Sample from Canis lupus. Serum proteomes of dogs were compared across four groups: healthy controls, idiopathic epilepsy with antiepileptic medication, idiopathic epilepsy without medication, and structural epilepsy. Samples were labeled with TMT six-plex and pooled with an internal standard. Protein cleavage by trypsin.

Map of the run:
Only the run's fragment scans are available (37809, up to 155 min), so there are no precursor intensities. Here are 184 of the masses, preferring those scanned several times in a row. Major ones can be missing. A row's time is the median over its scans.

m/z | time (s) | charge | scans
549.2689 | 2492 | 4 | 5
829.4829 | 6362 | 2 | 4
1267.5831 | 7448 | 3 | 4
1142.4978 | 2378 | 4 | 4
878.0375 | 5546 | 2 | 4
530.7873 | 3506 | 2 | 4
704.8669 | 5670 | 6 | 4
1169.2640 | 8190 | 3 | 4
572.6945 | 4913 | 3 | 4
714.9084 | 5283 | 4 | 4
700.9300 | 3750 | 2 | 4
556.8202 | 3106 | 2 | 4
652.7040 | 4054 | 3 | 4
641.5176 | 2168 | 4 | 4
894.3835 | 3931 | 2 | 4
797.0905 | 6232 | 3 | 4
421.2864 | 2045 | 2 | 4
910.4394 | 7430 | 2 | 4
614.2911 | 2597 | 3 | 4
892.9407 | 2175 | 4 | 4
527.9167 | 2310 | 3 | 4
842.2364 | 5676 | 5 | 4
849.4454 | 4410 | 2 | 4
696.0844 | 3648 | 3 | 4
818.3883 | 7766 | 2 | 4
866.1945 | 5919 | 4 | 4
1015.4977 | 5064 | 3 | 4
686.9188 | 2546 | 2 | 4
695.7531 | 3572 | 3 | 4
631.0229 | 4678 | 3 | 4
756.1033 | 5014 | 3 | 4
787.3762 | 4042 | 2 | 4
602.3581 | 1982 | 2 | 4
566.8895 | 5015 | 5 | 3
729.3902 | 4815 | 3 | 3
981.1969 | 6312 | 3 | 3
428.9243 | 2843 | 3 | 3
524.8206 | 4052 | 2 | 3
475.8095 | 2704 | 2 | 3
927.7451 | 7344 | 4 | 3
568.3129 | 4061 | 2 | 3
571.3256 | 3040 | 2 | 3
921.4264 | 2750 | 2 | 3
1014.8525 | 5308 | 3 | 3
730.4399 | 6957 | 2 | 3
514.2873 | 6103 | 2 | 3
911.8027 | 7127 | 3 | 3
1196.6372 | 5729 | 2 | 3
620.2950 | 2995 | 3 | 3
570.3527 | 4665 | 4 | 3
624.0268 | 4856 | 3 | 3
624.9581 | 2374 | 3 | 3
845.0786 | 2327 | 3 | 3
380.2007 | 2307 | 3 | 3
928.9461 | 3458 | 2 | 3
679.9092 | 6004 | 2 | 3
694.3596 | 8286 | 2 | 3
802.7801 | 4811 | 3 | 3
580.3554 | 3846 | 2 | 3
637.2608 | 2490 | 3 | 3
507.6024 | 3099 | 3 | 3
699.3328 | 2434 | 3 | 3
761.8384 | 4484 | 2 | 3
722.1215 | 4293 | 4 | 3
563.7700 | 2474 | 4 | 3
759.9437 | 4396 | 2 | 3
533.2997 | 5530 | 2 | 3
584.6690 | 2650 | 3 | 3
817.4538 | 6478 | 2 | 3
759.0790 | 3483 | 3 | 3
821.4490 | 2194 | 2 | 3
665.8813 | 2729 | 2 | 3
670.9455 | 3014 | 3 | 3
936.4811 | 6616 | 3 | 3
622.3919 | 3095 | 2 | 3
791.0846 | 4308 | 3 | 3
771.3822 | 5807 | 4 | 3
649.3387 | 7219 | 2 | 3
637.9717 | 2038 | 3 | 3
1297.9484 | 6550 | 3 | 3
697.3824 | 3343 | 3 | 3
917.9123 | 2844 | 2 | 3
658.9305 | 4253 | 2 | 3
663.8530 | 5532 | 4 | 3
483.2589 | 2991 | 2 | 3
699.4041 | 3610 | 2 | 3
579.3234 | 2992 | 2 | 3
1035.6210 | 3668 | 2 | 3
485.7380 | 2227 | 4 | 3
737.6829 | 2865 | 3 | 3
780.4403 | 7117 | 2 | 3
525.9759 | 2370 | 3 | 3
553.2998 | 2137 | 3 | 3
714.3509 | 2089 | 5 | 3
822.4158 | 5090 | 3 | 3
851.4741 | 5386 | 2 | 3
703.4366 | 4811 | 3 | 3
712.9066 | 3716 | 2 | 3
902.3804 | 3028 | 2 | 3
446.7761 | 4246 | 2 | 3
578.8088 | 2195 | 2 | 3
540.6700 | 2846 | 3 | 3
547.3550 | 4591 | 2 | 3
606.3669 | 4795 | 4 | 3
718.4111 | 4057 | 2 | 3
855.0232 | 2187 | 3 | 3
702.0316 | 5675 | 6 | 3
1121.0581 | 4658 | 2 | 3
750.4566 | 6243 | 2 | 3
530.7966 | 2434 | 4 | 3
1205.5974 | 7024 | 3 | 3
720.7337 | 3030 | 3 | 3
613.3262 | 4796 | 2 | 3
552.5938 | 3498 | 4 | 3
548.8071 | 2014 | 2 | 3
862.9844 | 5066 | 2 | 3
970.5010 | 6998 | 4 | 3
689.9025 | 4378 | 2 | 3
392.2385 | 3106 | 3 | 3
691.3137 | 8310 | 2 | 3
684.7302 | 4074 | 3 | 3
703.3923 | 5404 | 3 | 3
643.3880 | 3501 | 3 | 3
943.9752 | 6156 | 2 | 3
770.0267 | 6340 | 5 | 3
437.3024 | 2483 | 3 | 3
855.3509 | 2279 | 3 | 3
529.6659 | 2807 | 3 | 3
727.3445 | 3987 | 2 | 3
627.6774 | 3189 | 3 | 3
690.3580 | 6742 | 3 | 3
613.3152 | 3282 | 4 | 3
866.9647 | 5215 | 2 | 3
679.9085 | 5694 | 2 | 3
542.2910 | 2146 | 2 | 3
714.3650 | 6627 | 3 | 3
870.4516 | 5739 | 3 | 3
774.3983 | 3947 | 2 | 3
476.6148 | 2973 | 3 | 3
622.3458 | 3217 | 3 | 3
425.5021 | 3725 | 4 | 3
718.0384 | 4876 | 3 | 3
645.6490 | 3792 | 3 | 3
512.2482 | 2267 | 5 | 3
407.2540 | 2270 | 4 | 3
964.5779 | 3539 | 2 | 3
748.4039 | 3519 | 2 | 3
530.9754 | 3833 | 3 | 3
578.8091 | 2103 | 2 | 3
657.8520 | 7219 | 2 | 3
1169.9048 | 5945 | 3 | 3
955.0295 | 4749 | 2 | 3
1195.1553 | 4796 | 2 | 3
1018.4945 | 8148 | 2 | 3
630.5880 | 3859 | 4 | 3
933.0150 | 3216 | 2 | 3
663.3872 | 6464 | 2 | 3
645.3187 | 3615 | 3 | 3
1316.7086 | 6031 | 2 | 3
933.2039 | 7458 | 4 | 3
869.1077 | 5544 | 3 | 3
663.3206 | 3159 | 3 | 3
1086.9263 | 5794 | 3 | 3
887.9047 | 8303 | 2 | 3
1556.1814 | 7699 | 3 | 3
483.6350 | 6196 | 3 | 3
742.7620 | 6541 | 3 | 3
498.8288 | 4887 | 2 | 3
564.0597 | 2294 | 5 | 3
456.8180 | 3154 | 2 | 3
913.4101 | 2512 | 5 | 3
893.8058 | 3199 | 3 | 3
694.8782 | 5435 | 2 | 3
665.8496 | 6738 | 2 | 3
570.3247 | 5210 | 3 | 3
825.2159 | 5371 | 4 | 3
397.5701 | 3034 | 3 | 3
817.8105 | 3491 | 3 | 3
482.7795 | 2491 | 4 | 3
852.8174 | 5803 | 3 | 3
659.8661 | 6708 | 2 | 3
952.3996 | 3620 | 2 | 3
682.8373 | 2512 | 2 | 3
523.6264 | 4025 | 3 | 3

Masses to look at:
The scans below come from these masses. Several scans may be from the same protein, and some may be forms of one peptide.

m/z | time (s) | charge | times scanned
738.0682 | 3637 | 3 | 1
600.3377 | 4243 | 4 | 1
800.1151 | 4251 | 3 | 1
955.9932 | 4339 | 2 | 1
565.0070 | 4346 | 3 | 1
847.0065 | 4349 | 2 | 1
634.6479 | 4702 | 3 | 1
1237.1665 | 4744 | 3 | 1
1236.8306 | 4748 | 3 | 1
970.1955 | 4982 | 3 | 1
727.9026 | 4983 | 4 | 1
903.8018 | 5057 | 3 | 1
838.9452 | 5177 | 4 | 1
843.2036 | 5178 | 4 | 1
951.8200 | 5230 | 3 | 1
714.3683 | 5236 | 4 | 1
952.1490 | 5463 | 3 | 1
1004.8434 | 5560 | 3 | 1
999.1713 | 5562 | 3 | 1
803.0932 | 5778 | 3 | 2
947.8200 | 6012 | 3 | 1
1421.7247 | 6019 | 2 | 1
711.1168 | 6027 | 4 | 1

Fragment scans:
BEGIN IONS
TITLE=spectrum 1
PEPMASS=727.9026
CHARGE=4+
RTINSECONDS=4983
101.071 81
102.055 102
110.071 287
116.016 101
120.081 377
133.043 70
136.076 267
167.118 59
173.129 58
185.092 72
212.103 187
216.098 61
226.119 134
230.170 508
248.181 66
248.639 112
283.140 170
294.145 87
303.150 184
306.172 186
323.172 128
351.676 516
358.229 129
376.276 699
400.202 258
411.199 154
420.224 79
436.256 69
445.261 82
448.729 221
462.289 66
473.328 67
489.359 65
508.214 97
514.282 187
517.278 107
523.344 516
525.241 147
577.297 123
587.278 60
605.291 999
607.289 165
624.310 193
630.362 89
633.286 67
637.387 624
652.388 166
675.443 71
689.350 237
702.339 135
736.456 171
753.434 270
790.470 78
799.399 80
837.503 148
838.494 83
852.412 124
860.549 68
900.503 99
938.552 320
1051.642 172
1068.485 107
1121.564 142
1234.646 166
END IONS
Possible sequences: {"(tmt)-QSC(cam)PPPPQIPNAQNVITTVNFK(tmt)": "99%"}
From: Complement factor H (CFH, A0A8C0S2A6)
Peak labels: 376.276 -> y1; 523.344 -> y2; 637.387 -> y3; 736.456 -> y4; 837.503 -> y5; 938.552 -> y6; 1051.642 -> y7; 358.229 -> b1; 445.261 -> b2; 605.291 -> b3; 702.339 -> b4; 799.399 -> b5; 1121.564 -> b8; 1234.646 -> b9; 587.278 -> b3-H2O; 577.297 -> a3; 212.103 -> PN internal; 226.119 -> PQ internal; 283.140 -> PNA internal; 323.172 -> PPQ internal; 411.199 -> PNAQ internal; 420.224 -> PPPQ internal; 436.256 -> PPQI internal; 517.278 -> PPPPQ internal; 525.241 -> PNAQN internal; 624.310 -> PNAQNV internal; 630.362 -> PPPPQI internal; 101.071 -> imm(Q); 120.081 -> imm(F); 133.043 -> imm(C(cam)); 230.170 -> intact tag
Apparently also in the isolation window: (tmt)-LC(cam)ADYSENTFTEFK(tmt) (3+), giving 652.388 -> y3; 689.350 -> b4; 753.434 -> y4; 852.412 -> b5; 900.503 -> y5; 1068.485 -> b7

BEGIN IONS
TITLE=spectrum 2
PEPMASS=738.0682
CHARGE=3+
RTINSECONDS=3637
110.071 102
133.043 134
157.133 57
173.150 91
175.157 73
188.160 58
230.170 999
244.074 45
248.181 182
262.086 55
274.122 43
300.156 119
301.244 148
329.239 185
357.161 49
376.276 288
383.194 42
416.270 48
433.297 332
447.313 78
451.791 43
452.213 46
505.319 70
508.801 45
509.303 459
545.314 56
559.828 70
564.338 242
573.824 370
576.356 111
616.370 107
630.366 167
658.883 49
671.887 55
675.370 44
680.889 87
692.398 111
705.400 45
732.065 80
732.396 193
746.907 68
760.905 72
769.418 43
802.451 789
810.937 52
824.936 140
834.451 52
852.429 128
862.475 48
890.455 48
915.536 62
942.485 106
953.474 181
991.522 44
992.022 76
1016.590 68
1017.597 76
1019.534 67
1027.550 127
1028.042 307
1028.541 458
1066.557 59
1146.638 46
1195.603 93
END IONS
Possible sequences: {"(tmt)-VSEK(tmt)DEITC(cam)QMGK(tmt)": "99%"}
From: Complement factor H (CFH, A0A8C0S2A6)
Peak labels: 376.276 -> y1; 433.297 -> y2; 564.338 -> y3; 692.398 -> y4; 852.429 -> y5; 953.474 -> y6; 1066.557 -> y7; 1195.603 -> y8; 834.451 -> y10²⁺; 942.485 -> y12²⁺; 329.239 -> b1; 416.270 -> b2; 545.314 -> b3; 451.791 -> b4²⁺; 1017.597 -> b5; 509.303 -> b5²⁺; 1146.638 -> b6; 573.824 -> b6²⁺; 630.366 -> b7²⁺; 680.889 -> b8²⁺; 760.905 -> b9²⁺; 824.936 -> b10²⁺; 890.455 -> b11²⁺; 675.370 -> y4-NH3; 671.887 -> b8-H2O²⁺; 301.244 -> a1; 732.065 -> precursor-H2O³⁺; 732.396 -> precursor-NH3³⁺; 244.074 -> TC(cam)-H2O internal; 262.086 -> TC(cam) internal; 133.043 -> imm(C(cam)); 230.170 -> intact tag

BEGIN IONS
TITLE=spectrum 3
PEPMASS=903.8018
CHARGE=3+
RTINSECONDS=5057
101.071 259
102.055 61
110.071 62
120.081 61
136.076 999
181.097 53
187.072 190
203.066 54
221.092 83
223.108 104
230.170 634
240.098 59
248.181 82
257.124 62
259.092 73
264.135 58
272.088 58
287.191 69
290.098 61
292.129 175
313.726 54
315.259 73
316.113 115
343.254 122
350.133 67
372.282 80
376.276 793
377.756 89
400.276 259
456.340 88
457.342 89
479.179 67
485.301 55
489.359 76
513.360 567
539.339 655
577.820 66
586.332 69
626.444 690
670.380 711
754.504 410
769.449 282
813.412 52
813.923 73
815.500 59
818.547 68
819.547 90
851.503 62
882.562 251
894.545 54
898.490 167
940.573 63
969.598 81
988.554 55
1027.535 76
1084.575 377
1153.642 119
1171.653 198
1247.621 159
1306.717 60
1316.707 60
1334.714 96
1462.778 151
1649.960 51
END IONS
Possible sequences: {"(tmt)-GILIQQSDSYQYGEEVMYK(tmt)": "99%"}
From: Complement factor H (CFH, A0A8C0S2A6)
Peak labels: 376.276 -> y1; 539.339 -> y2; 670.380 -> y3; 769.449 -> y4; 898.490 -> y5; 1027.535 -> y6; 1247.621 -> y8; 287.191 -> b1; 400.276 -> b2; 513.360 -> b3; 626.444 -> b4; 754.504 -> b5; 882.562 -> b6; 969.598 -> b7; 1171.653 -> b9; 1334.714 -> b10; 1462.778 -> b11; 1153.642 -> b9-H2O; 1316.707 -> b10-H2O; 372.282 -> a2; 1306.717 -> a10; 187.072 -> GE internal; 203.066 -> SD internal; 221.092 -> YG internal; 257.124 -> QQ internal; 259.092 -> EE internal; 264.135 -> YQ-CO internal; 272.088 -> SDS-H2O internal; 290.098 -> SDS internal; 292.129 -> YQ internal; 316.113 -> GEE internal; 350.133 -> YGE internal; 479.179 -> YGEE internal; 101.071 -> imm(Q); 102.055 -> imm(E); 136.076 -> imm(Y); 230.170 -> intact tag

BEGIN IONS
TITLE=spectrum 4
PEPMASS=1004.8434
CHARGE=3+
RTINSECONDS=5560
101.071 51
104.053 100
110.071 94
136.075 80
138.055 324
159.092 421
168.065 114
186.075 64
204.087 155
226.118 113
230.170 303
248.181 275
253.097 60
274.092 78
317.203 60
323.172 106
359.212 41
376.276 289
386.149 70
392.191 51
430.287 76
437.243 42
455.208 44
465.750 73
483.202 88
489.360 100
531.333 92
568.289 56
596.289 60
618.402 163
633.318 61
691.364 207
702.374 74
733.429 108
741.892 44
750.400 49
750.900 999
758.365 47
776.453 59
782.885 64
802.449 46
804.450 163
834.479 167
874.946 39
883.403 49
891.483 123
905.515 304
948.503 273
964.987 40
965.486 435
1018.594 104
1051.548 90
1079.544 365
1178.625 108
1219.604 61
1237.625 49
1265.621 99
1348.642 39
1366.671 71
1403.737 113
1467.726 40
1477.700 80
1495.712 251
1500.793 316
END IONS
Possible sequences: {"(tmt)-SITC(cam)ISGMWTEP(ox)PQC(cam)IATDELK(tmt) via the M+1 peak": "85%", "another sequence or form": "15%"}
From: Complement factor H (CFH, A0A8C0S2A6)
Peak labels: 376.276 -> y1; 489.360 -> y2; 618.402 -> y3; 733.429 -> y4; 834.479 -> y5; 905.515 -> y6; 1018.594 -> y7; 1178.625 -> y8; 1403.737 -> y10; 702.374 -> y10²⁺; 317.203 -> b1; 430.287 -> b2; 531.333 -> b3; 691.364 -> b4; 804.450 -> b5; 891.483 -> b6; 948.503 -> b7; 1079.544 -> b8; 1265.621 -> b9; 1366.671 -> b10; 1495.712 -> b11; 1477.700 -> b11-H2O; 776.453 -> a5; 1051.548 -> a8; 1237.625 -> a9; 1467.726 -> a11; 226.118 -> PQ internal; 386.149 -> PQC(cam) internal; 101.071 -> imm(Q); 104.053 -> imm(M); 159.092 -> imm(W); 230.170 -> intact tag

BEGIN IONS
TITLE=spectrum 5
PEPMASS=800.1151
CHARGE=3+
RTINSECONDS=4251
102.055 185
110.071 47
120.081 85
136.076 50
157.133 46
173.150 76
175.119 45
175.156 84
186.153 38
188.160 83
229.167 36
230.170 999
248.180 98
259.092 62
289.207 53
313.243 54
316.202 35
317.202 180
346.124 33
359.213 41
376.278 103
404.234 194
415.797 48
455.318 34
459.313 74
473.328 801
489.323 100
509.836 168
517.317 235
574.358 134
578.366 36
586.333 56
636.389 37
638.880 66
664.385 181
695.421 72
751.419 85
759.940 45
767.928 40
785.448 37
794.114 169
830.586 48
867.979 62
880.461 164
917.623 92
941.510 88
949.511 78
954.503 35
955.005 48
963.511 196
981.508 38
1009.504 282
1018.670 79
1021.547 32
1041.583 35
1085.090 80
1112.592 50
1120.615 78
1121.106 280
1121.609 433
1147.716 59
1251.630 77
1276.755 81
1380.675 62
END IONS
Possible sequences: {"(tmt)-SSIFSEEIEETSK(tmt)PK(tmt)": "99%"}
From: Complement factor H (CFH, A0A8C0S2A6)
Peak labels: 376.278 -> y1; 473.328 -> y2; 830.586 -> y3; 415.797 -> y3²⁺; 917.623 -> y4; 459.313 -> y4²⁺; 1018.670 -> y5; 509.836 -> y5²⁺; 1147.716 -> y6; 574.358 -> y6²⁺; 1276.755 -> y7; 638.880 -> y7²⁺; 695.421 -> y8²⁺; 759.940 -> y9²⁺; 867.979 -> y11²⁺; 941.510 -> y12²⁺; 317.202 -> b1; 404.234 -> b2; 517.317 -> b3; 664.385 -> b4; 751.419 -> b5; 880.461 -> b6; 1009.504 -> b7; 1251.630 -> b9; 1380.675 -> b10; 963.511 -> b13²⁺; 455.318 -> y2-H2O; 954.503 -> b13-H2O²⁺; 289.207 -> a1; 489.323 -> a3; 636.389 -> a4; 981.508 -> a7; 794.114 -> precursor-H2O³⁺; 259.092 -> EE internal; 346.124 -> SEE internal; 102.055 -> imm(E); 120.081 -> imm(F); 230.170 -> intact tag; 955.005 -> b13-H2O²⁺ 13C

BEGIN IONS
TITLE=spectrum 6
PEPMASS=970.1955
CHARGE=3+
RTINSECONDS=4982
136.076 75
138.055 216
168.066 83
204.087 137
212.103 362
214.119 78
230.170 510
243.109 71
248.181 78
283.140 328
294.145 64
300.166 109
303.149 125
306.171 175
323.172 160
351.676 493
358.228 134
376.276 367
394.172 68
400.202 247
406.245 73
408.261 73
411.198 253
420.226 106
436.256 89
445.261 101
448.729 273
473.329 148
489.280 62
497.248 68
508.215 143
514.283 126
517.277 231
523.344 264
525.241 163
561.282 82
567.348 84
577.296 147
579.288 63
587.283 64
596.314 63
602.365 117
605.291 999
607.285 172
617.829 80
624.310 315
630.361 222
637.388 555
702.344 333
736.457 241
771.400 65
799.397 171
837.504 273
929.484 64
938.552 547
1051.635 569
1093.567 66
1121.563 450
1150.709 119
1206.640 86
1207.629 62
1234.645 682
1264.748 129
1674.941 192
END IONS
The same neutral mass as scan 1, at another charge and at about the same time. The peaks in common include that scan's b9, y1, y2, y3, y4, y5, y6 and y7.
Possible sequences: {"(tmt)-QSC(cam)PPPPQIPNAQNVITTVNFK(tmt)": "99%"}
From: Complement factor H (CFH, A0A8C0S2A6)
Peak labels: 376.276 -> y1; 523.344 -> y2; 637.388 -> y3; 736.457 -> y4; 837.504 -> y5; 938.552 -> y6; 1051.635 -> y7; 1150.709 -> y8; 1264.748 -> y9; 1674.941 -> y13; 358.228 -> b1; 445.261 -> b2; 605.291 -> b3; 702.344 -> b4; 799.397 -> b5; 1121.563 -> b8; 1234.645 -> b9; 567.348 -> y8-NH3²⁺; 587.283 -> b3-H2O; 577.296 -> a3; 771.400 -> a5; 1093.567 -> a8; 212.103 -> PN internal; 214.119 -> NV internal; 243.109 -> QN internal; 283.140 -> PNA internal; 323.172 -> PPQ internal; 411.198 -> PNAQ internal; 420.226 -> PPPQ internal; 436.256 -> PPQI internal; 517.277 -> PPPPQ internal; 525.241 -> PNAQN internal; 624.310 -> PNAQNV internal; 630.361 -> PPPPQI internal; 230.170 -> intact tag

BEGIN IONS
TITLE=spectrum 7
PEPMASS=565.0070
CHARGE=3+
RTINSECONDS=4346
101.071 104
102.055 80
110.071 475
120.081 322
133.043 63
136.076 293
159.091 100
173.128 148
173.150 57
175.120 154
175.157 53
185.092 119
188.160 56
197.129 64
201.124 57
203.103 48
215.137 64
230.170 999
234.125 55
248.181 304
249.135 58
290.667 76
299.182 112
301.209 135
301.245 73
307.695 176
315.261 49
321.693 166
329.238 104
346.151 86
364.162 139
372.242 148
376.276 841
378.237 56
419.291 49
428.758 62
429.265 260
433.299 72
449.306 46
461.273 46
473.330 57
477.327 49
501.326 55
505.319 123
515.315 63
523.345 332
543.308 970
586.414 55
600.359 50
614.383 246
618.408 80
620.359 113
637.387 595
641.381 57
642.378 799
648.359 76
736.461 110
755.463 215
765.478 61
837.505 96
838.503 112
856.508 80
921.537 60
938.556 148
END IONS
Against scan 6, the neutral mass is about 1215.57 Da lighter. Shared peaks include that scan's y1, y2, y3, y4, y5 and y6.
Possible sequences: {"(tmt)-AQNVITTVNFK(tmt)": "99%"}
From: Complement factor H (CFH, A0A8C0S2A6)
Peak labels: 376.276 -> y1; 523.345 -> y2; 637.387 -> y3; 736.461 -> y4; 837.505 -> y5; 938.556 -> y6; 301.209 -> b1; 429.265 -> b2; 543.308 -> b3; 642.378 -> b4; 755.463 -> b5; 856.508 -> b6; 620.359 -> y3-NH3; 838.503 -> b6-H2O; 515.315 -> a3; 614.383 -> a4; 173.128 -> TV-CO internal; 185.092 -> TT-H2O internal; 197.129 -> IT-H2O internal; 201.124 -> TV internal; 203.103 -> TT internal; 215.137 -> IT internal; 101.071 -> imm(Q); 120.081 -> imm(F); 230.170 -> intact tag

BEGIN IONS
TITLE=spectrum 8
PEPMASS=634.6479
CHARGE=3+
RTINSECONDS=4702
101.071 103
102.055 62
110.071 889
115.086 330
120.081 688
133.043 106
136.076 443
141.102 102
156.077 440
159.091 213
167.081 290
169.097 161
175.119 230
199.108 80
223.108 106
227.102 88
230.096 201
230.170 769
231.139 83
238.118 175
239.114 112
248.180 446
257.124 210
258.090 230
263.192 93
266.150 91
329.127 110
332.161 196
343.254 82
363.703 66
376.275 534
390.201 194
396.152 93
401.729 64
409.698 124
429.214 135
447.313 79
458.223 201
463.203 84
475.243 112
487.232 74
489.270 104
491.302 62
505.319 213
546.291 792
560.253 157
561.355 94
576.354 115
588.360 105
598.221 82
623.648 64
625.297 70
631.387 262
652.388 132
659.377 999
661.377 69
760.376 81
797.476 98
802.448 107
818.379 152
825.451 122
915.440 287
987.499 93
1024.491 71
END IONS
Possible sequences: {"(tmt)-C(cam)VGLPC(cam)APPAYMVTH": "99%"}
From: Complement factor H (CFH, A0A8C0S2A6)
Peak labels: 156.077 -> y1; 257.124 -> y2; 487.232 -> y4; 409.698 -> y7²⁺; 915.440 -> y8; 458.223 -> y8²⁺; 390.201 -> b1; 489.270 -> b2; 546.291 -> b3; 659.377 -> b4; 987.499 -> b7; 239.114 -> y2-H2O; 266.150 -> APP internal; 329.127 -> PC(cam)A internal; 332.161 -> PAY internal; 429.214 -> PPAY internal; 463.203 -> PAYM internal; 560.253 -> PPAYM internal; 110.071 -> imm(H); 133.043 -> imm(C(cam)); 136.076 -> imm(Y); 230.170 -> intact tag

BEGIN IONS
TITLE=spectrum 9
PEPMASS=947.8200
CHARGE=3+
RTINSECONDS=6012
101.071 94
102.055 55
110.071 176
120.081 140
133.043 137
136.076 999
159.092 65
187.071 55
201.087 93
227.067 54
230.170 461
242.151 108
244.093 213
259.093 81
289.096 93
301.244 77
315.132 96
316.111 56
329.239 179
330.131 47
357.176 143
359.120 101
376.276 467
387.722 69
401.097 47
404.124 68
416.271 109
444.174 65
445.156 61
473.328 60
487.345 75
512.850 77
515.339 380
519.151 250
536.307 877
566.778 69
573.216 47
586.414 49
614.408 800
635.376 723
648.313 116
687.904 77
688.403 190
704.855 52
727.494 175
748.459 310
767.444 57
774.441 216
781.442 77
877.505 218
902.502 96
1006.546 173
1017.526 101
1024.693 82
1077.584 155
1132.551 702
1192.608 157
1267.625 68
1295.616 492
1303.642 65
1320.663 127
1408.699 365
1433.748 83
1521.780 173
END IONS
Possible sequences: {"(tmt)-VSVVC(cam)QDDYIIQDAEEIVC(cam)K(tmt)": "99%"}
From: Complement factor H (CFH, A0A8C0S2A6)
Peak labels: 376.276 -> y1; 536.307 -> y2; 635.376 -> y3; 748.459 -> y4; 877.505 -> y5; 1006.546 -> y6; 1077.584 -> y7; 1192.608 -> y8; 1320.663 -> y9; 1433.748 -> y10; 329.239 -> b1; 416.271 -> b2; 515.339 -> b3; 614.408 -> b4; 774.441 -> b5; 902.502 -> b6; 1017.526 -> b7; 1132.551 -> b8; 1295.616 -> b9; 1408.699 -> b10; 1521.780 -> b11; 1303.642 -> y9-NH3; 301.244 -> a1; 487.345 -> a3; 586.414 -> a4; 1267.625 -> a9; 187.071 -> DA internal; 201.087 -> AE internal; 242.151 -> IQ internal; 244.093 -> QD internal; 259.093 -> EE internal; 289.096 -> C(cam)Q internal; 315.132 -> QDA internal; 316.111 -> DAE internal; 330.131 -> AEE internal; 357.176 -> IQD internal; 359.120 -> QDD internal; 404.124 -> C(cam)QD internal; 444.174 -> QDAE internal; 445.156 -> DAEE internal; 519.151 -> C(cam)QDD internal; 101.071 -> imm(Q); 102.055 -> imm(E); 133.043 -> imm(C(cam)); 136.076 -> imm(Y); 230.170 -> intact tag

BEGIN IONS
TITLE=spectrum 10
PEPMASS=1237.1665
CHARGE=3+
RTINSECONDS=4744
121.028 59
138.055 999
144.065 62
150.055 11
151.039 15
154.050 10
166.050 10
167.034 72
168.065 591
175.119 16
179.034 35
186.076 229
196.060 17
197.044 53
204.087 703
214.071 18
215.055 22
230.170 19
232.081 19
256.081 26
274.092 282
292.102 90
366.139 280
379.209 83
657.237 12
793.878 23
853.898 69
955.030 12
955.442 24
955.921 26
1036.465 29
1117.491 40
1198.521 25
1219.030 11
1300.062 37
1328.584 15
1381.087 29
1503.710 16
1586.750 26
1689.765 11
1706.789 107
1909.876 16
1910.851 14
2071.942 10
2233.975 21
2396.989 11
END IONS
Possible sequences: {"(tmt)-LN(HexNAc4Hex5NeuAc2)YTC(cam)EDGFR via the M+1 peak": "90%"}
From: Complement factor H (CFH, A0A8C0S2A6)
Peak labels: 175.119 -> y1; 379.209 -> y3; 138.055 -> oxonium HexNAc fragment; 144.065 -> oxonium HexNAc fragment; 168.065 -> oxonium HexNAc-2H2O; 186.076 -> oxonium HexNAc-H2O; 204.087 -> oxonium HexNAc; 274.092 -> oxonium NeuAc-H2O; 292.102 -> oxonium NeuAc; 366.139 -> oxonium HexHexNAc; 657.237 -> oxonium HexHexNAcNeuAc; 853.898 -> Y1²⁺; 955.442 -> Y2²⁺; 1036.465 -> Y3²⁺; 1117.491 -> Y4²⁺; 1198.521 -> Y5²⁺; 1503.710 -> Y0; 1706.789 -> Y1; 1909.876 -> Y2; 2071.942 -> Y3; 2233.975 -> Y4; 230.170 -> intact tag

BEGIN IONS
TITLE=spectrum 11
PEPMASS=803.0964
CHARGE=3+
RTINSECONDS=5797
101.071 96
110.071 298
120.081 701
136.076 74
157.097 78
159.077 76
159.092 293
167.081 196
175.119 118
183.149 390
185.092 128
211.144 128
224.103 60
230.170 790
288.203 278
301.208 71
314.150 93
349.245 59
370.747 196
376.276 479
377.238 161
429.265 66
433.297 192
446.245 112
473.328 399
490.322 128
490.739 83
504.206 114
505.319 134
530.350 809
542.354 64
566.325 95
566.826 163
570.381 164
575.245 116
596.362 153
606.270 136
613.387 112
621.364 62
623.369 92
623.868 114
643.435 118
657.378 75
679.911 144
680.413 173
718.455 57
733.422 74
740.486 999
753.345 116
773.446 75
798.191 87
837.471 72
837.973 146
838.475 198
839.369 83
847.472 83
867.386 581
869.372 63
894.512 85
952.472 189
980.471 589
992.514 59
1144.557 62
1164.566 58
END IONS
Possible sequences: {"(tmt)-TDC(cam)FNLPSFGN(deam)AIPIGPK(tmt)": "85%", "another sequence or form": "15%"}
From: Complement factor H (CFH, A0A8C0S2A6)
Peak labels: 376.276 -> y1; 473.328 -> y2; 530.350 -> y3; 643.435 -> y4; 740.486 -> y5; 370.747 -> y5²⁺; 446.245 -> b2; 606.270 -> b3; 753.345 -> b4; 867.386 -> b5; 980.471 -> b6; 1164.566 -> b8; 952.472 -> a6; 157.097 -> PS-CO internal; 167.081 -> PS-H2O internal; 183.149 -> LP-CO internal; 185.092 -> PS internal; 211.144 -> LP internal; 504.206 -> PSFGN(deam) internal; 575.245 -> PSFGN(deam)A internal; 120.081 -> imm(F); 230.170 -> intact tag

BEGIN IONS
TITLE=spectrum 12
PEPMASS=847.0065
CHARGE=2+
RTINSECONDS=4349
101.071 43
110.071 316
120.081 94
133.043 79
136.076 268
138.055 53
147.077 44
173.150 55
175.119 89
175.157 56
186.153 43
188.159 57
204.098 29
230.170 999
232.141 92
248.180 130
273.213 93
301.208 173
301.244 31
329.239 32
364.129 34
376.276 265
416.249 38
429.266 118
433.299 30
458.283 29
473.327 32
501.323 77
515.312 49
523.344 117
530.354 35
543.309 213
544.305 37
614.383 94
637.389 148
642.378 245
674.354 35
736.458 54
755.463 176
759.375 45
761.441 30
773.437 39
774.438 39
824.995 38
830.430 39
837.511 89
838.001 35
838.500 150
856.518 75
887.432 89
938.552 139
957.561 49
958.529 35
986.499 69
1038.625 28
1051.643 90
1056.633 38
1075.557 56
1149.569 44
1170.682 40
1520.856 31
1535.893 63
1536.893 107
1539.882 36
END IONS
The same neutral mass as scan 7, in a different charge state and at about the same time. The peaks in common include scan 7's b5, b6, y1, y2, y3, y4, y5 and y6.
Possible sequences: {"(tmt)-AQNVITTVNFK(tmt)": "99%"}
From: Complement factor H (CFH, A0A8C0S2A6)
Peak labels: 376.276 -> y1; 523.344 -> y2; 637.389 -> y3; 736.458 -> y4; 837.511 -> y5; 938.552 -> y6; 1051.643 -> y7; 301.208 -> b1; 429.266 -> b2; 543.309 -> b3; 642.378 -> b4; 755.463 -> b5; 856.518 -> b6; 957.561 -> b7; 1056.633 -> b8; 1170.682 -> b9; 1038.625 -> b8-H2O; 273.213 -> a1; 515.312 -> a3; 614.383 -> a4; 838.001 -> precursor-H2O²⁺; 838.500 -> precursor-NH3²⁺; 101.071 -> imm(Q); 120.081 -> imm(F); 230.170 -> intact tag

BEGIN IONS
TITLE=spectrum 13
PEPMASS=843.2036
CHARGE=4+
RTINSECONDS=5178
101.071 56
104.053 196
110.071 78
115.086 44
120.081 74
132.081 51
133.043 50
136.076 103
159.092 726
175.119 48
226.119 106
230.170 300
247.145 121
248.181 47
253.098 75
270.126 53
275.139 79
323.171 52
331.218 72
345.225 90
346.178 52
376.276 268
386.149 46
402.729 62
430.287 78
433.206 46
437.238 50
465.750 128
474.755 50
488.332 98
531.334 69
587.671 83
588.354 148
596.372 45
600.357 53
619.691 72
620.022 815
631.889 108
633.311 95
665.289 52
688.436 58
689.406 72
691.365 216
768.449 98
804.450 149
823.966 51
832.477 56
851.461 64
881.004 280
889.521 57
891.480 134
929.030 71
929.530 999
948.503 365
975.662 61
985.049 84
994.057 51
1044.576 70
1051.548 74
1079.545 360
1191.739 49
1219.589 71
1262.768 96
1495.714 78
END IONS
Possible sequences: {"(tmt)-SITC(cam)ISGMW(ox)TEPPQC(cam)IATDELK(tmt)K(tmt) via the M+1 peak": "85%", "(tmt)-SITC(cam)ISGM(ox)WTEPPQC(cam)IATDELK(tmt)K(tmt) via the M+1 peak": "5%"}
The doubt is over which residue is modified.
From: Complement factor H (CFH, A0A8C0S2A6)
Peak labels (first sequence): 376.276 -> y1; 975.662 -> y4; 488.332 -> y4²⁺; 1191.739 -> y6; 596.372 -> y6²⁺; 1262.768 -> y7; 631.889 -> y7²⁺; 688.436 -> y8²⁺; 768.449 -> y9²⁺; 832.477 -> y10²⁺; 881.004 -> y11²⁺; 587.671 -> y11³⁺; 929.530 -> y12²⁺; 620.022 -> y12³⁺; 994.057 -> y13²⁺; 1044.576 -> y14²⁺; 430.287 -> b2; 531.334 -> b3; 691.365 -> b4; 804.450 -> b5; 891.480 -> b6; 948.503 -> b7; 1079.545 -> b8; 823.966 -> y10-NH3²⁺; 985.049 -> y13-H2O²⁺; 1051.548 -> a8; 226.119 -> PQ internal; 323.171 -> PPQ internal; 386.149 -> PQC(cam) internal; 101.071 -> imm(Q); 104.053 -> imm(M); 133.043 -> imm(C(cam)); 159.092 -> imm(W); 230.170 -> intact tag

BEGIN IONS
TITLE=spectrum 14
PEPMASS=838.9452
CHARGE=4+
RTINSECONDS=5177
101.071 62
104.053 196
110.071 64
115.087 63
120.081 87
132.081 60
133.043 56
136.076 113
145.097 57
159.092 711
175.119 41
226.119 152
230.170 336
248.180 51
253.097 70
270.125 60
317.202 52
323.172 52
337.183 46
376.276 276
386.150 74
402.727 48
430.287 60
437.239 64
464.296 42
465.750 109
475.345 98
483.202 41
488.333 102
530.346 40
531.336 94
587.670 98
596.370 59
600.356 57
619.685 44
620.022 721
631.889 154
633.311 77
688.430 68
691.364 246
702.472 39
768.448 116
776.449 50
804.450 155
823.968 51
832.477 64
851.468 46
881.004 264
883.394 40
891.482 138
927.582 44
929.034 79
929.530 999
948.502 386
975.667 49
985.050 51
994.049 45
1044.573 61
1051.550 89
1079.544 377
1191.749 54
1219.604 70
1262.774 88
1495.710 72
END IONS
Possible sequences: {"(tmt)-SITC(cam)ISGMWTEPPQC(cam)IATDELK(tmt)K(tmt)": "99%"}
From: Complement factor H (CFH, A0A8C0S2A6)
Peak labels: 376.276 -> y1; 975.667 -> y4; 488.333 -> y4²⁺; 596.370 -> y6²⁺; 1262.774 -> y7; 631.889 -> y7²⁺; 688.430 -> y8²⁺; 768.448 -> y9²⁺; 832.477 -> y10²⁺; 881.004 -> y11²⁺; 587.670 -> y11³⁺; 929.530 -> y12²⁺; 620.022 -> y12³⁺; 994.049 -> y13²⁺; 1044.573 -> y14²⁺; 317.202 -> b1; 430.287 -> b2; 531.336 -> b3; 691.364 -> b4; 804.450 -> b5; 891.482 -> b6; 948.502 -> b7; 1079.544 -> b8; 1495.710 -> b11; 823.968 -> y10-NH3²⁺; 985.050 -> y13-H2O²⁺; 776.449 -> a5; 1051.550 -> a8; 226.119 -> PQ internal; 323.172 -> PPQ internal; 386.150 -> PQC(cam) internal; 483.202 -> PPQC(cam) internal; 101.071 -> imm(Q); 104.053 -> imm(M); 133.043 -> imm(C(cam)); 159.092 -> imm(W); 230.170 -> intact tag

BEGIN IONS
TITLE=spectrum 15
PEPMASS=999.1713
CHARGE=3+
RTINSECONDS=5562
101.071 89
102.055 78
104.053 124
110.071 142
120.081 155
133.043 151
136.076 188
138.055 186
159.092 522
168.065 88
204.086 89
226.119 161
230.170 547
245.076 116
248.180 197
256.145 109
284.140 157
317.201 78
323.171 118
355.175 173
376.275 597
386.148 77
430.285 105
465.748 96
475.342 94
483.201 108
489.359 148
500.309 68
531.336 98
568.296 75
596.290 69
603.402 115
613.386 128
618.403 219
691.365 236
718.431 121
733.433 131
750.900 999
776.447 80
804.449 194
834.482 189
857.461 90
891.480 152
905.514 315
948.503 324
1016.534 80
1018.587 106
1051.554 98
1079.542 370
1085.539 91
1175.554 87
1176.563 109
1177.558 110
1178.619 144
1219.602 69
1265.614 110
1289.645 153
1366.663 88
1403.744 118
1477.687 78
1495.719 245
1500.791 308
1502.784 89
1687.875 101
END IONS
Compared with scan 14, the neutral mass is about 357.26 Da lighter. Recurring here: that scan's b3, b4, b5, b6, b7, b8, b11 and y1. Moved by the same mass, divided by the ion's charge: scan 14's y4 to 618.403 (y3 here), y7 to 905.514 (y6 here), y12²⁺ to 750.900 (y11²⁺ here).
Possible sequences: {"(tmt)-SITC(cam)ISGMWTEPPQC(cam)IATDELK(tmt)": "99%"}
From: Complement factor H (CFH, A0A8C0S2A6)
Peak labels: 376.275 -> y1; 489.359 -> y2; 618.403 -> y3; 733.433 -> y4; 834.482 -> y5; 905.514 -> y6; 1018.587 -> y7; 1178.619 -> y8; 1403.744 -> y10; 1500.791 -> y11; 750.900 -> y11²⁺; 317.201 -> b1; 430.285 -> b2; 531.336 -> b3; 691.365 -> b4; 804.449 -> b5; 891.480 -> b6; 948.503 -> b7; 1079.542 -> b8; 1265.614 -> b9; 1366.663 -> b10; 1495.719 -> b11; 1477.687 -> b11-H2O; 1051.554 -> a8; 226.119 -> PQ internal; 245.076 -> DE internal; 323.171 -> PPQ internal; 386.148 -> PQC(cam) internal; 483.201 -> PPQC(cam) internal; 596.290 -> PPQC(cam)I internal; 101.071 -> imm(Q); 102.055 -> imm(E); 104.053 -> imm(M); 133.043 -> imm(C(cam)); 159.092 -> imm(W); 230.170 -> intact tag

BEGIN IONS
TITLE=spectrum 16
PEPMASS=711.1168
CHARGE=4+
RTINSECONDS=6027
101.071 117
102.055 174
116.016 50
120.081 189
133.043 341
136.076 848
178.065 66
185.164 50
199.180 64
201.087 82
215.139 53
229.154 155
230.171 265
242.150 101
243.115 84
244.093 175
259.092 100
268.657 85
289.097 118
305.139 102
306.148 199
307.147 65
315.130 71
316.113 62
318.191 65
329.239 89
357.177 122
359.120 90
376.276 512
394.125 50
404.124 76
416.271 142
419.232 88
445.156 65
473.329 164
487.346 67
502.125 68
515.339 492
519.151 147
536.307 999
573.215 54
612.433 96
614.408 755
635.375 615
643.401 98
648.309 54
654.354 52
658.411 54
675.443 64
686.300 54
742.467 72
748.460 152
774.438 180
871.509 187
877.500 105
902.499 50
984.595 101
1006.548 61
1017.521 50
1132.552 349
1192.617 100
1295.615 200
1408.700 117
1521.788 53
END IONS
Same neutral mass as scan 9, at another charge and at about the same time. Recurring here: that scan's b11, y1, y2, y3, y4, y5, y6 and y8.
Possible sequences: {"(tmt)-VSVVC(cam)QDDYIIQDAEEIVC(cam)K(tmt)": "99%"}
From: Complement factor H (CFH, A0A8C0S2A6)
Peak labels: 376.276 -> y1; 536.307 -> y2; 268.657 -> y2²⁺; 635.375 -> y3; 318.191 -> y3²⁺; 748.460 -> y4; 877.500 -> y5; 1006.548 -> y6; 1192.617 -> y8; 329.239 -> b1; 416.271 -> b2; 515.339 -> b3; 614.408 -> b4; 774.438 -> b5; 902.499 -> b6; 1017.521 -> b7; 1132.552 -> b8; 1295.615 -> b9; 1408.700 -> b10; 1521.788 -> b11; 487.346 -> a3; 201.087 -> AE internal; 242.150 -> IQ internal; 244.093 -> QD internal; 259.092 -> EE internal; 289.097 -> C(cam)Q internal; 315.130 -> QDA internal; 316.113 -> DAE internal; 357.177 -> IQD internal; 359.120 -> QDD internal; 394.125 -> DDY internal; 404.124 -> C(cam)QD internal; 445.156 -> DAEE internal; 519.151 -> C(cam)QDD internal; 101.071 -> imm(Q); 102.055 -> imm(E); 133.043 -> imm(C(cam)); 136.076 -> imm(Y); 230.171 -> intact tag

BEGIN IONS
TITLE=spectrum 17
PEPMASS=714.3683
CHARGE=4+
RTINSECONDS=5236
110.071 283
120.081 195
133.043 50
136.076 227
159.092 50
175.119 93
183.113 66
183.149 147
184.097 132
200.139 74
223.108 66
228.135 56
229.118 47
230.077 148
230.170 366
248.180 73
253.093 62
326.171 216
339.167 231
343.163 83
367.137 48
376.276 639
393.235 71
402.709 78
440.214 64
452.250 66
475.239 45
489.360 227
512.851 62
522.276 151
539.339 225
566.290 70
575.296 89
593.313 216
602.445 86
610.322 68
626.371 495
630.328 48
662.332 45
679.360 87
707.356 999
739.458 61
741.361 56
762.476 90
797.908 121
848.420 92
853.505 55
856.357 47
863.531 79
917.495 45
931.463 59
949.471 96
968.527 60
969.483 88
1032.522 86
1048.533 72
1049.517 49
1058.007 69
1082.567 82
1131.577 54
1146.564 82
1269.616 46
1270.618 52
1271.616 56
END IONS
Possible sequences: {"(tmt)-YEANPLDNIIFDHNDNISYK(tmt) via the M+1 peak": "99%"}
From: Complement factor H (CFH, A0A8C0S2A6)
Peak labels: 376.276 -> y1; 539.339 -> y2; 626.371 -> y3; 739.458 -> y4; 853.505 -> y5; 968.527 -> y6; 1082.567 -> y7; 610.322 -> y8²⁺; 741.361 -> y10²⁺; 797.908 -> y11²⁺; 393.235 -> b1; 522.276 -> b2; 593.313 -> b3; 707.356 -> b4; 917.495 -> b6; 1032.522 -> b7; 1146.564 -> b8; 1058.007 -> b16²⁺; 679.360 -> a4; 200.139 -> NI-CO internal; 228.135 -> NI internal; 229.118 -> LD internal; 230.077 -> DN internal; 253.093 -> DH internal; 326.171 -> PLD internal; 343.163 -> LDN internal; 367.137 -> DHN internal; 440.214 -> NPLD internal; 110.071 -> imm(H); 120.081 -> imm(F); 136.076 -> imm(Y); 230.170 -> intact tag

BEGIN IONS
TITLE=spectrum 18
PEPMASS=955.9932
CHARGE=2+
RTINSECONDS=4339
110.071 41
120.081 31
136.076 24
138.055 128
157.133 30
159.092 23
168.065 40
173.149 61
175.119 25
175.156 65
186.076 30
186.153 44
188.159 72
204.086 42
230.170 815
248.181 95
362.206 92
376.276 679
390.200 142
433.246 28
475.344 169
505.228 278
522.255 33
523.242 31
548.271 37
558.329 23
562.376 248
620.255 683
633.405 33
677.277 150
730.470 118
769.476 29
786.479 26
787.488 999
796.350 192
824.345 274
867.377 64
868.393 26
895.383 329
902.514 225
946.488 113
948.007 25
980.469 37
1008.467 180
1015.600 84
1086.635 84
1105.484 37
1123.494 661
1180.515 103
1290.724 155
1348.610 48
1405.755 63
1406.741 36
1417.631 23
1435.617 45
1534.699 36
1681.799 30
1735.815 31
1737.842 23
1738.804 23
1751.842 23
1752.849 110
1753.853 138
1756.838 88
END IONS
Possible sequences: {"(tmt)-C(cam)DDGFAIDGPASVK(tmt) via the M+1 peak": "99%"}
From: Complement factor H (CFH, A0A8C0S2A6)
Peak labels: 376.276 -> y1; 475.344 -> y2; 562.376 -> y3; 730.470 -> y5; 787.488 -> y6; 902.514 -> y7; 1015.600 -> y8; 1086.635 -> y9; 1290.724 -> y11; 1405.755 -> y12; 390.200 -> b1; 505.228 -> b2; 620.255 -> b3; 677.277 -> b4; 824.345 -> b5; 895.383 -> b6; 1008.467 -> b7; 1123.494 -> b8; 1180.515 -> b9; 1348.610 -> b11; 1534.699 -> b13; 769.476 -> y6-H2O; 1105.484 -> b8-H2O; 1417.631 -> b12-H2O; 362.206 -> a1; 796.350 -> a5; 980.469 -> a7; 946.488 -> precursor-H2O²⁺; 120.081 -> imm(F); 230.170 -> intact tag

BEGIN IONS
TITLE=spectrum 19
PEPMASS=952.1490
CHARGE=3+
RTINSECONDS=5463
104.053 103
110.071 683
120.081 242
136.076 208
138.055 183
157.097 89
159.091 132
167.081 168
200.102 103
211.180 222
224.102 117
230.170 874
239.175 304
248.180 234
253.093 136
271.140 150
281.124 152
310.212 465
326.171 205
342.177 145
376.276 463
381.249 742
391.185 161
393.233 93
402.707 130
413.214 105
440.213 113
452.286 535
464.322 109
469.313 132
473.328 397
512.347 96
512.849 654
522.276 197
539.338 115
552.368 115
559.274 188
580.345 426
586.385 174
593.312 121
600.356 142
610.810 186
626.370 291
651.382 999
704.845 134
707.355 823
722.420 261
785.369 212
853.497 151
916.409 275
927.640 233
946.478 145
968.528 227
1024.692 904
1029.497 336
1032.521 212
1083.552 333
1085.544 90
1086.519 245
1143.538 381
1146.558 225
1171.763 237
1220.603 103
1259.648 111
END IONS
Possible sequences: {"(tmt)-YEANPLDNIIFDHN(deam)DNISYK(tmt)": "99%"}
From: Complement factor H (CFH, A0A8C0S2A6)
Peak labels: 376.276 -> y1; 539.338 -> y2; 626.370 -> y3; 853.497 -> y5; 968.528 -> y6; 1083.552 -> y7; 1220.603 -> y8; 610.810 -> y8²⁺; 393.233 -> b1; 522.276 -> b2; 593.312 -> b3; 707.355 -> b4; 1032.521 -> b7; 1146.558 -> b8; 1259.648 -> b9; 946.478 -> precursor-NH3³⁺; 326.171 -> PLD internal; 440.213 -> NPLD internal; 110.071 -> imm(H); 120.081 -> imm(F); 136.076 -> imm(Y); 230.170 -> intact tag

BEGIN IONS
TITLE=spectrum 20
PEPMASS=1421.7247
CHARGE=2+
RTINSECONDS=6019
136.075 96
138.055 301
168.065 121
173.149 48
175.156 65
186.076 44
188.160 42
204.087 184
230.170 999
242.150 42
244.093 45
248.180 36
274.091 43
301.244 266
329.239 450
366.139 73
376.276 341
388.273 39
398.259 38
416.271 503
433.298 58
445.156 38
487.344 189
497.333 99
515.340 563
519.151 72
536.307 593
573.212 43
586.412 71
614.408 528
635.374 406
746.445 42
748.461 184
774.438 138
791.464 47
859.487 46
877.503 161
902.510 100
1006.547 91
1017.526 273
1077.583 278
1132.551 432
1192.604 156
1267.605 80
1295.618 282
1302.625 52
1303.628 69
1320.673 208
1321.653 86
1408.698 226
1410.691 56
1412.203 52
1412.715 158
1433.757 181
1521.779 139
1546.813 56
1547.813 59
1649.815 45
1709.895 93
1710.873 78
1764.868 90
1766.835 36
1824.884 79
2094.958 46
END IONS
Possible sequences: {"(tmt)-VSVVC(cam)QDDYIIQDAEEIVC(cam)K(tmt) via the M+1 peak": "99%"}
From: Complement factor H (CFH, A0A8C0S2A6)
Peak labels: 376.276 -> y1; 536.307 -> y2; 635.374 -> y3; 748.461 -> y4; 877.503 -> y5; 1006.547 -> y6; 1077.583 -> y7; 1192.604 -> y8; 1320.673 -> y9; 1433.757 -> y10; 1709.895 -> y12; 329.239 -> b1; 416.271 -> b2; 515.340 -> b3; 614.408 -> b4; 774.438 -> b5; 1017.526 -> b7; 1132.551 -> b8; 1295.618 -> b9; 1408.698 -> b10; 1521.779 -> b11; 1764.868 -> b13; 859.487 -> y5-H2O; 1303.628 -> y9-NH3; 398.259 -> b2-H2O; 497.333 -> b3-H2O; 301.244 -> a1; 388.273 -> a2; 487.344 -> a3; 586.412 -> a4; 746.445 -> a5; 1412.715 -> precursor-NH3²⁺; 242.150 -> IQ internal; 244.093 -> QD internal; 445.156 -> DAEE internal; 519.151 -> C(cam)QDD internal; 136.075 -> imm(Y); 230.170 -> intact tag

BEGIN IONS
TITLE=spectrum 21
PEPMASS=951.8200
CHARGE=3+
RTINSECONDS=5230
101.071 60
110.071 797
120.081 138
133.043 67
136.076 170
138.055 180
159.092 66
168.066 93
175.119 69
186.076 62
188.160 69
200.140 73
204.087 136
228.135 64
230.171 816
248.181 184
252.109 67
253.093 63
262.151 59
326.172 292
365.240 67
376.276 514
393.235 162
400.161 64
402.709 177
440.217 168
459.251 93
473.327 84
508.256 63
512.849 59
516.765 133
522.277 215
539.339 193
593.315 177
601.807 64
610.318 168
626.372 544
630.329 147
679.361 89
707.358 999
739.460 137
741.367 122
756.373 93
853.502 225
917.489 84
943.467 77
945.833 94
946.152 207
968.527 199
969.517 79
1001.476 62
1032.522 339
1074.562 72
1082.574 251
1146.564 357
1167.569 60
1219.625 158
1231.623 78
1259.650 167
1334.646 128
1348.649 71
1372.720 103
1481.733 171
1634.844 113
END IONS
Against scan 19, the neutral mass is about 0.99 Da lighter. The peaks in common include scan 19's b7, b8, b9, y1, y2, y3, y5 and y6. Shifted by that mass, divided by the ion's charge: that scan's y7 to 1082.574, y8 to 1219.625, y8²⁺ to 610.318.
Possible sequences: {"(tmt)-YEANPLDNIIFDHNDNISYK(tmt)": "99%"}
From: Complement factor H (CFH, A0A8C0S2A6)
Peak labels: 376.276 -> y1; 539.339 -> y2; 626.372 -> y3; 739.460 -> y4; 853.502 -> y5; 968.527 -> y6; 1082.574 -> y7; 1219.625 -> y8; 610.318 -> y8²⁺; 1334.646 -> y9; 1481.733 -> y10; 741.367 -> y10²⁺; 393.235 -> b1; 522.277 -> b2; 593.315 -> b3; 707.358 -> b4; 917.489 -> b6; 1032.522 -> b7; 1146.564 -> b8; 1259.650 -> b9; 1372.720 -> b10; 1634.844 -> b12; 943.467 -> b14²⁺; 601.807 -> y8-NH3²⁺; 365.240 -> a1; 679.361 -> a4; 946.152 -> precursor-NH3³⁺; 200.140 -> NI-CO internal; 228.135 -> NI internal; 252.109 -> HN internal; 253.093 -> DH internal; 326.172 -> PLD internal; 400.161 -> FDH internal; 440.217 -> NPLD internal; 110.071 -> imm(H); 120.081 -> imm(F); 136.076 -> imm(Y); 230.171 -> intact tag

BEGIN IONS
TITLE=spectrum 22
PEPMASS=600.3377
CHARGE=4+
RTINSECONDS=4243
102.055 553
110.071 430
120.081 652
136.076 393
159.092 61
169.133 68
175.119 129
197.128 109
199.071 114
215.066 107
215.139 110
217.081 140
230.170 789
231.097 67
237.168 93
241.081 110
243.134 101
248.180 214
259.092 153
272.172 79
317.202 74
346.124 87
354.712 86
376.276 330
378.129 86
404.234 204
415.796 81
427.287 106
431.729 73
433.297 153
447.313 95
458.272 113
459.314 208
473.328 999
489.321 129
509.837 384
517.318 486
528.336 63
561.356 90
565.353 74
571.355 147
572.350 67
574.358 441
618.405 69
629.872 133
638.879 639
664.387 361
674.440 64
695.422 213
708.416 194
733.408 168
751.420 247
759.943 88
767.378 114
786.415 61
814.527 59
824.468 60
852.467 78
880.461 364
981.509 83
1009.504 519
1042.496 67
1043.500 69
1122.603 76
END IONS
The same neutral mass as scan 5, in a different charge state and at about the same time. Recurring here: scan 5's y2, y3²⁺, y4²⁺, y5²⁺, y6²⁺, y7²⁺, y8²⁺ and y9²⁺.
Possible sequences: {"(tmt)-SSIFSEEIEETSK(tmt)PK(tmt)": "99%"}
From: Complement factor H (CFH, A0A8C0S2A6)
Peak labels: 376.276 -> y1; 473.328 -> y2; 237.168 -> y2²⁺; 415.796 -> y3²⁺; 459.314 -> y4²⁺; 509.837 -> y5²⁺; 574.358 -> y6²⁺; 638.879 -> y7²⁺; 695.422 -> y8²⁺; 759.943 -> y9²⁺; 824.468 -> y10²⁺; 317.202 -> b1; 404.234 -> b2; 517.318 -> b3; 664.387 -> b4; 751.420 -> b5; 880.461 -> b6; 1009.504 -> b7; 565.353 -> y6-H2O²⁺; 629.872 -> y7-H2O²⁺; 733.408 -> b5-H2O; 489.321 -> a3; 852.467 -> a6; 981.509 -> a7; 199.071 -> SE-H2O internal; 215.139 -> EI-CO internal; 217.081 -> SE internal; 231.097 -> ET internal; 241.081 -> EE-H2O internal; 243.134 -> EI internal; 259.092 -> EE internal; 346.124 -> SEE internal; 102.055 -> imm(E); 120.081 -> imm(F); 230.170 -> intact tag

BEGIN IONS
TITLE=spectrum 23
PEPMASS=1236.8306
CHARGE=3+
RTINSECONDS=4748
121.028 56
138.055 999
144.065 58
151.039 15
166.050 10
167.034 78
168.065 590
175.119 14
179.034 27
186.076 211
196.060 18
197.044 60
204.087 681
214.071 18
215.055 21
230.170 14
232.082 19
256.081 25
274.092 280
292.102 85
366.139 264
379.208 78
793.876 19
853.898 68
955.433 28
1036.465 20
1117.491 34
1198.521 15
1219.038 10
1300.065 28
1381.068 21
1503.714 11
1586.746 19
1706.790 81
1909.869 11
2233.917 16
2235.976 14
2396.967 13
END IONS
Possible sequences: {"(tmt)-LN(HexNAc4Hex5NeuAc2)YTC(cam)EDGFR": "90%"}
From: Complement factor H (CFH, A0A8C0S2A6)
Peak labels: 175.119 -> y1; 379.208 -> y3; 138.055 -> oxonium HexNAc fragment; 144.065 -> oxonium HexNAc fragment; 168.065 -> oxonium HexNAc-2H2O; 186.076 -> oxonium HexNAc-H2O; 204.087 -> oxonium HexNAc; 274.092 -> oxonium NeuAc-H2O; 292.102 -> oxonium NeuAc; 366.139 -> oxonium HexHexNAc; 853.898 -> Y1²⁺; 955.433 -> Y2²⁺; 1036.465 -> Y3²⁺; 1117.491 -> Y4²⁺; 1198.521 -> Y5²⁺; 1503.714 -> Y0; 1706.790 -> Y1; 1909.869 -> Y2; 230.170 -> intact tag

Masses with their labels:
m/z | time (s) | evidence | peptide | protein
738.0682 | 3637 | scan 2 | (tmt)-VSEK(tmt)DEITC(cam)QMGK(tmt) | CFH
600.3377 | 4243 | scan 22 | (tmt)-SSIFSEEIEETSK(tmt)PK(tmt) | CFH
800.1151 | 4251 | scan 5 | (tmt)-SSIFSEEIEETSK(tmt)PK(tmt) | CFH
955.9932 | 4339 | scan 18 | (tmt)-C(cam)DDGFAIDGPASVK(tmt) via the M+1 peak | CFH
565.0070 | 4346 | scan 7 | (tmt)-AQNVITTVNFK(tmt) | CFH
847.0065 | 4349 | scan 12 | (tmt)-AQNVITTVNFK(tmt) | CFH
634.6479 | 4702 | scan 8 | (tmt)-C(cam)VGLPC(cam)APPAYMVTH | CFH
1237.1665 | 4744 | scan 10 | (tmt)-LN(HexNAc4Hex5NeuAc2)YTC(cam)EDGFR via the M+1 peak | CFH
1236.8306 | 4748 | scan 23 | (tmt)-LN(HexNAc4Hex5NeuAc2)YTC(cam)EDGFR | CFH
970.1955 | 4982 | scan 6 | (tmt)-QSC(cam)PPPPQIPNAQNVITTVNFK(tmt) | CFH
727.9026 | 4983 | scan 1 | (tmt)-QSC(cam)PPPPQIPNAQNVITTVNFK(tmt) | CFH
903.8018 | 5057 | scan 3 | (tmt)-GILIQQSDSYQYGEEVMYK(tmt) | CFH
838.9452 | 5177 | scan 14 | (tmt)-SITC(cam)ISGMWTEPPQC(cam)IATDELK(tmt)K(tmt) | CFH
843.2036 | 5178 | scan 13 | (tmt)-SITC(cam)ISGMW(ox)TEPPQC(cam)IATDELK(tmt)K(tmt) via the M+1 peak (site uncertain) | CFH
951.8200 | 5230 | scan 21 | (tmt)-YEANPLDNIIFDHNDNISYK(tmt) | CFH
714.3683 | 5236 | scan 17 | (tmt)-YEANPLDNIIFDHNDNISYK(tmt) via the M+1 peak | CFH
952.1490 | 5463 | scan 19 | (tmt)-YEANPLDNIIFDHN(deam)DNISYK(tmt) | CFH
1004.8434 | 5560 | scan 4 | (tmt)-SITC(cam)ISGMWTEP(ox)PQC(cam)IATDELK(tmt) via the M+1 peak | CFH
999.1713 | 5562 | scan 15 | (tmt)-SITC(cam)ISGMWTEPPQC(cam)IATDELK(tmt) | CFH
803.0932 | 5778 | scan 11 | (tmt)-TDC(cam)FNLPSFGN(deam)AIPIGPK(tmt) | CFH
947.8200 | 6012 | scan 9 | (tmt)-VSVVC(cam)QDDYIIQDAEEIVC(cam)K(tmt) | CFH
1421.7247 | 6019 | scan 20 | (tmt)-VSVVC(cam)QDDYIIQDAEEIVC(cam)K(tmt) via the M+1 peak | CFH
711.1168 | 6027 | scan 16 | (tmt)-VSVVC(cam)QDDYIIQDAEEIVC(cam)K(tmt) | CFH

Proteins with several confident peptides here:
- Scans 1, 2, 3, 4, 5, 6, 7, 8, 9, 10, 11, 12, 13, 14, 15, 16, 17, 18, 19, 20, 21, 22 and 23: 13 peptides of Complement factor H (CFH, A0A8C0S2A6). These scans cover residues 727-749, 757-776, 805-826, 831-850, 879-893, 901-923, 930-977 and 992-1009 of its 1233 residues.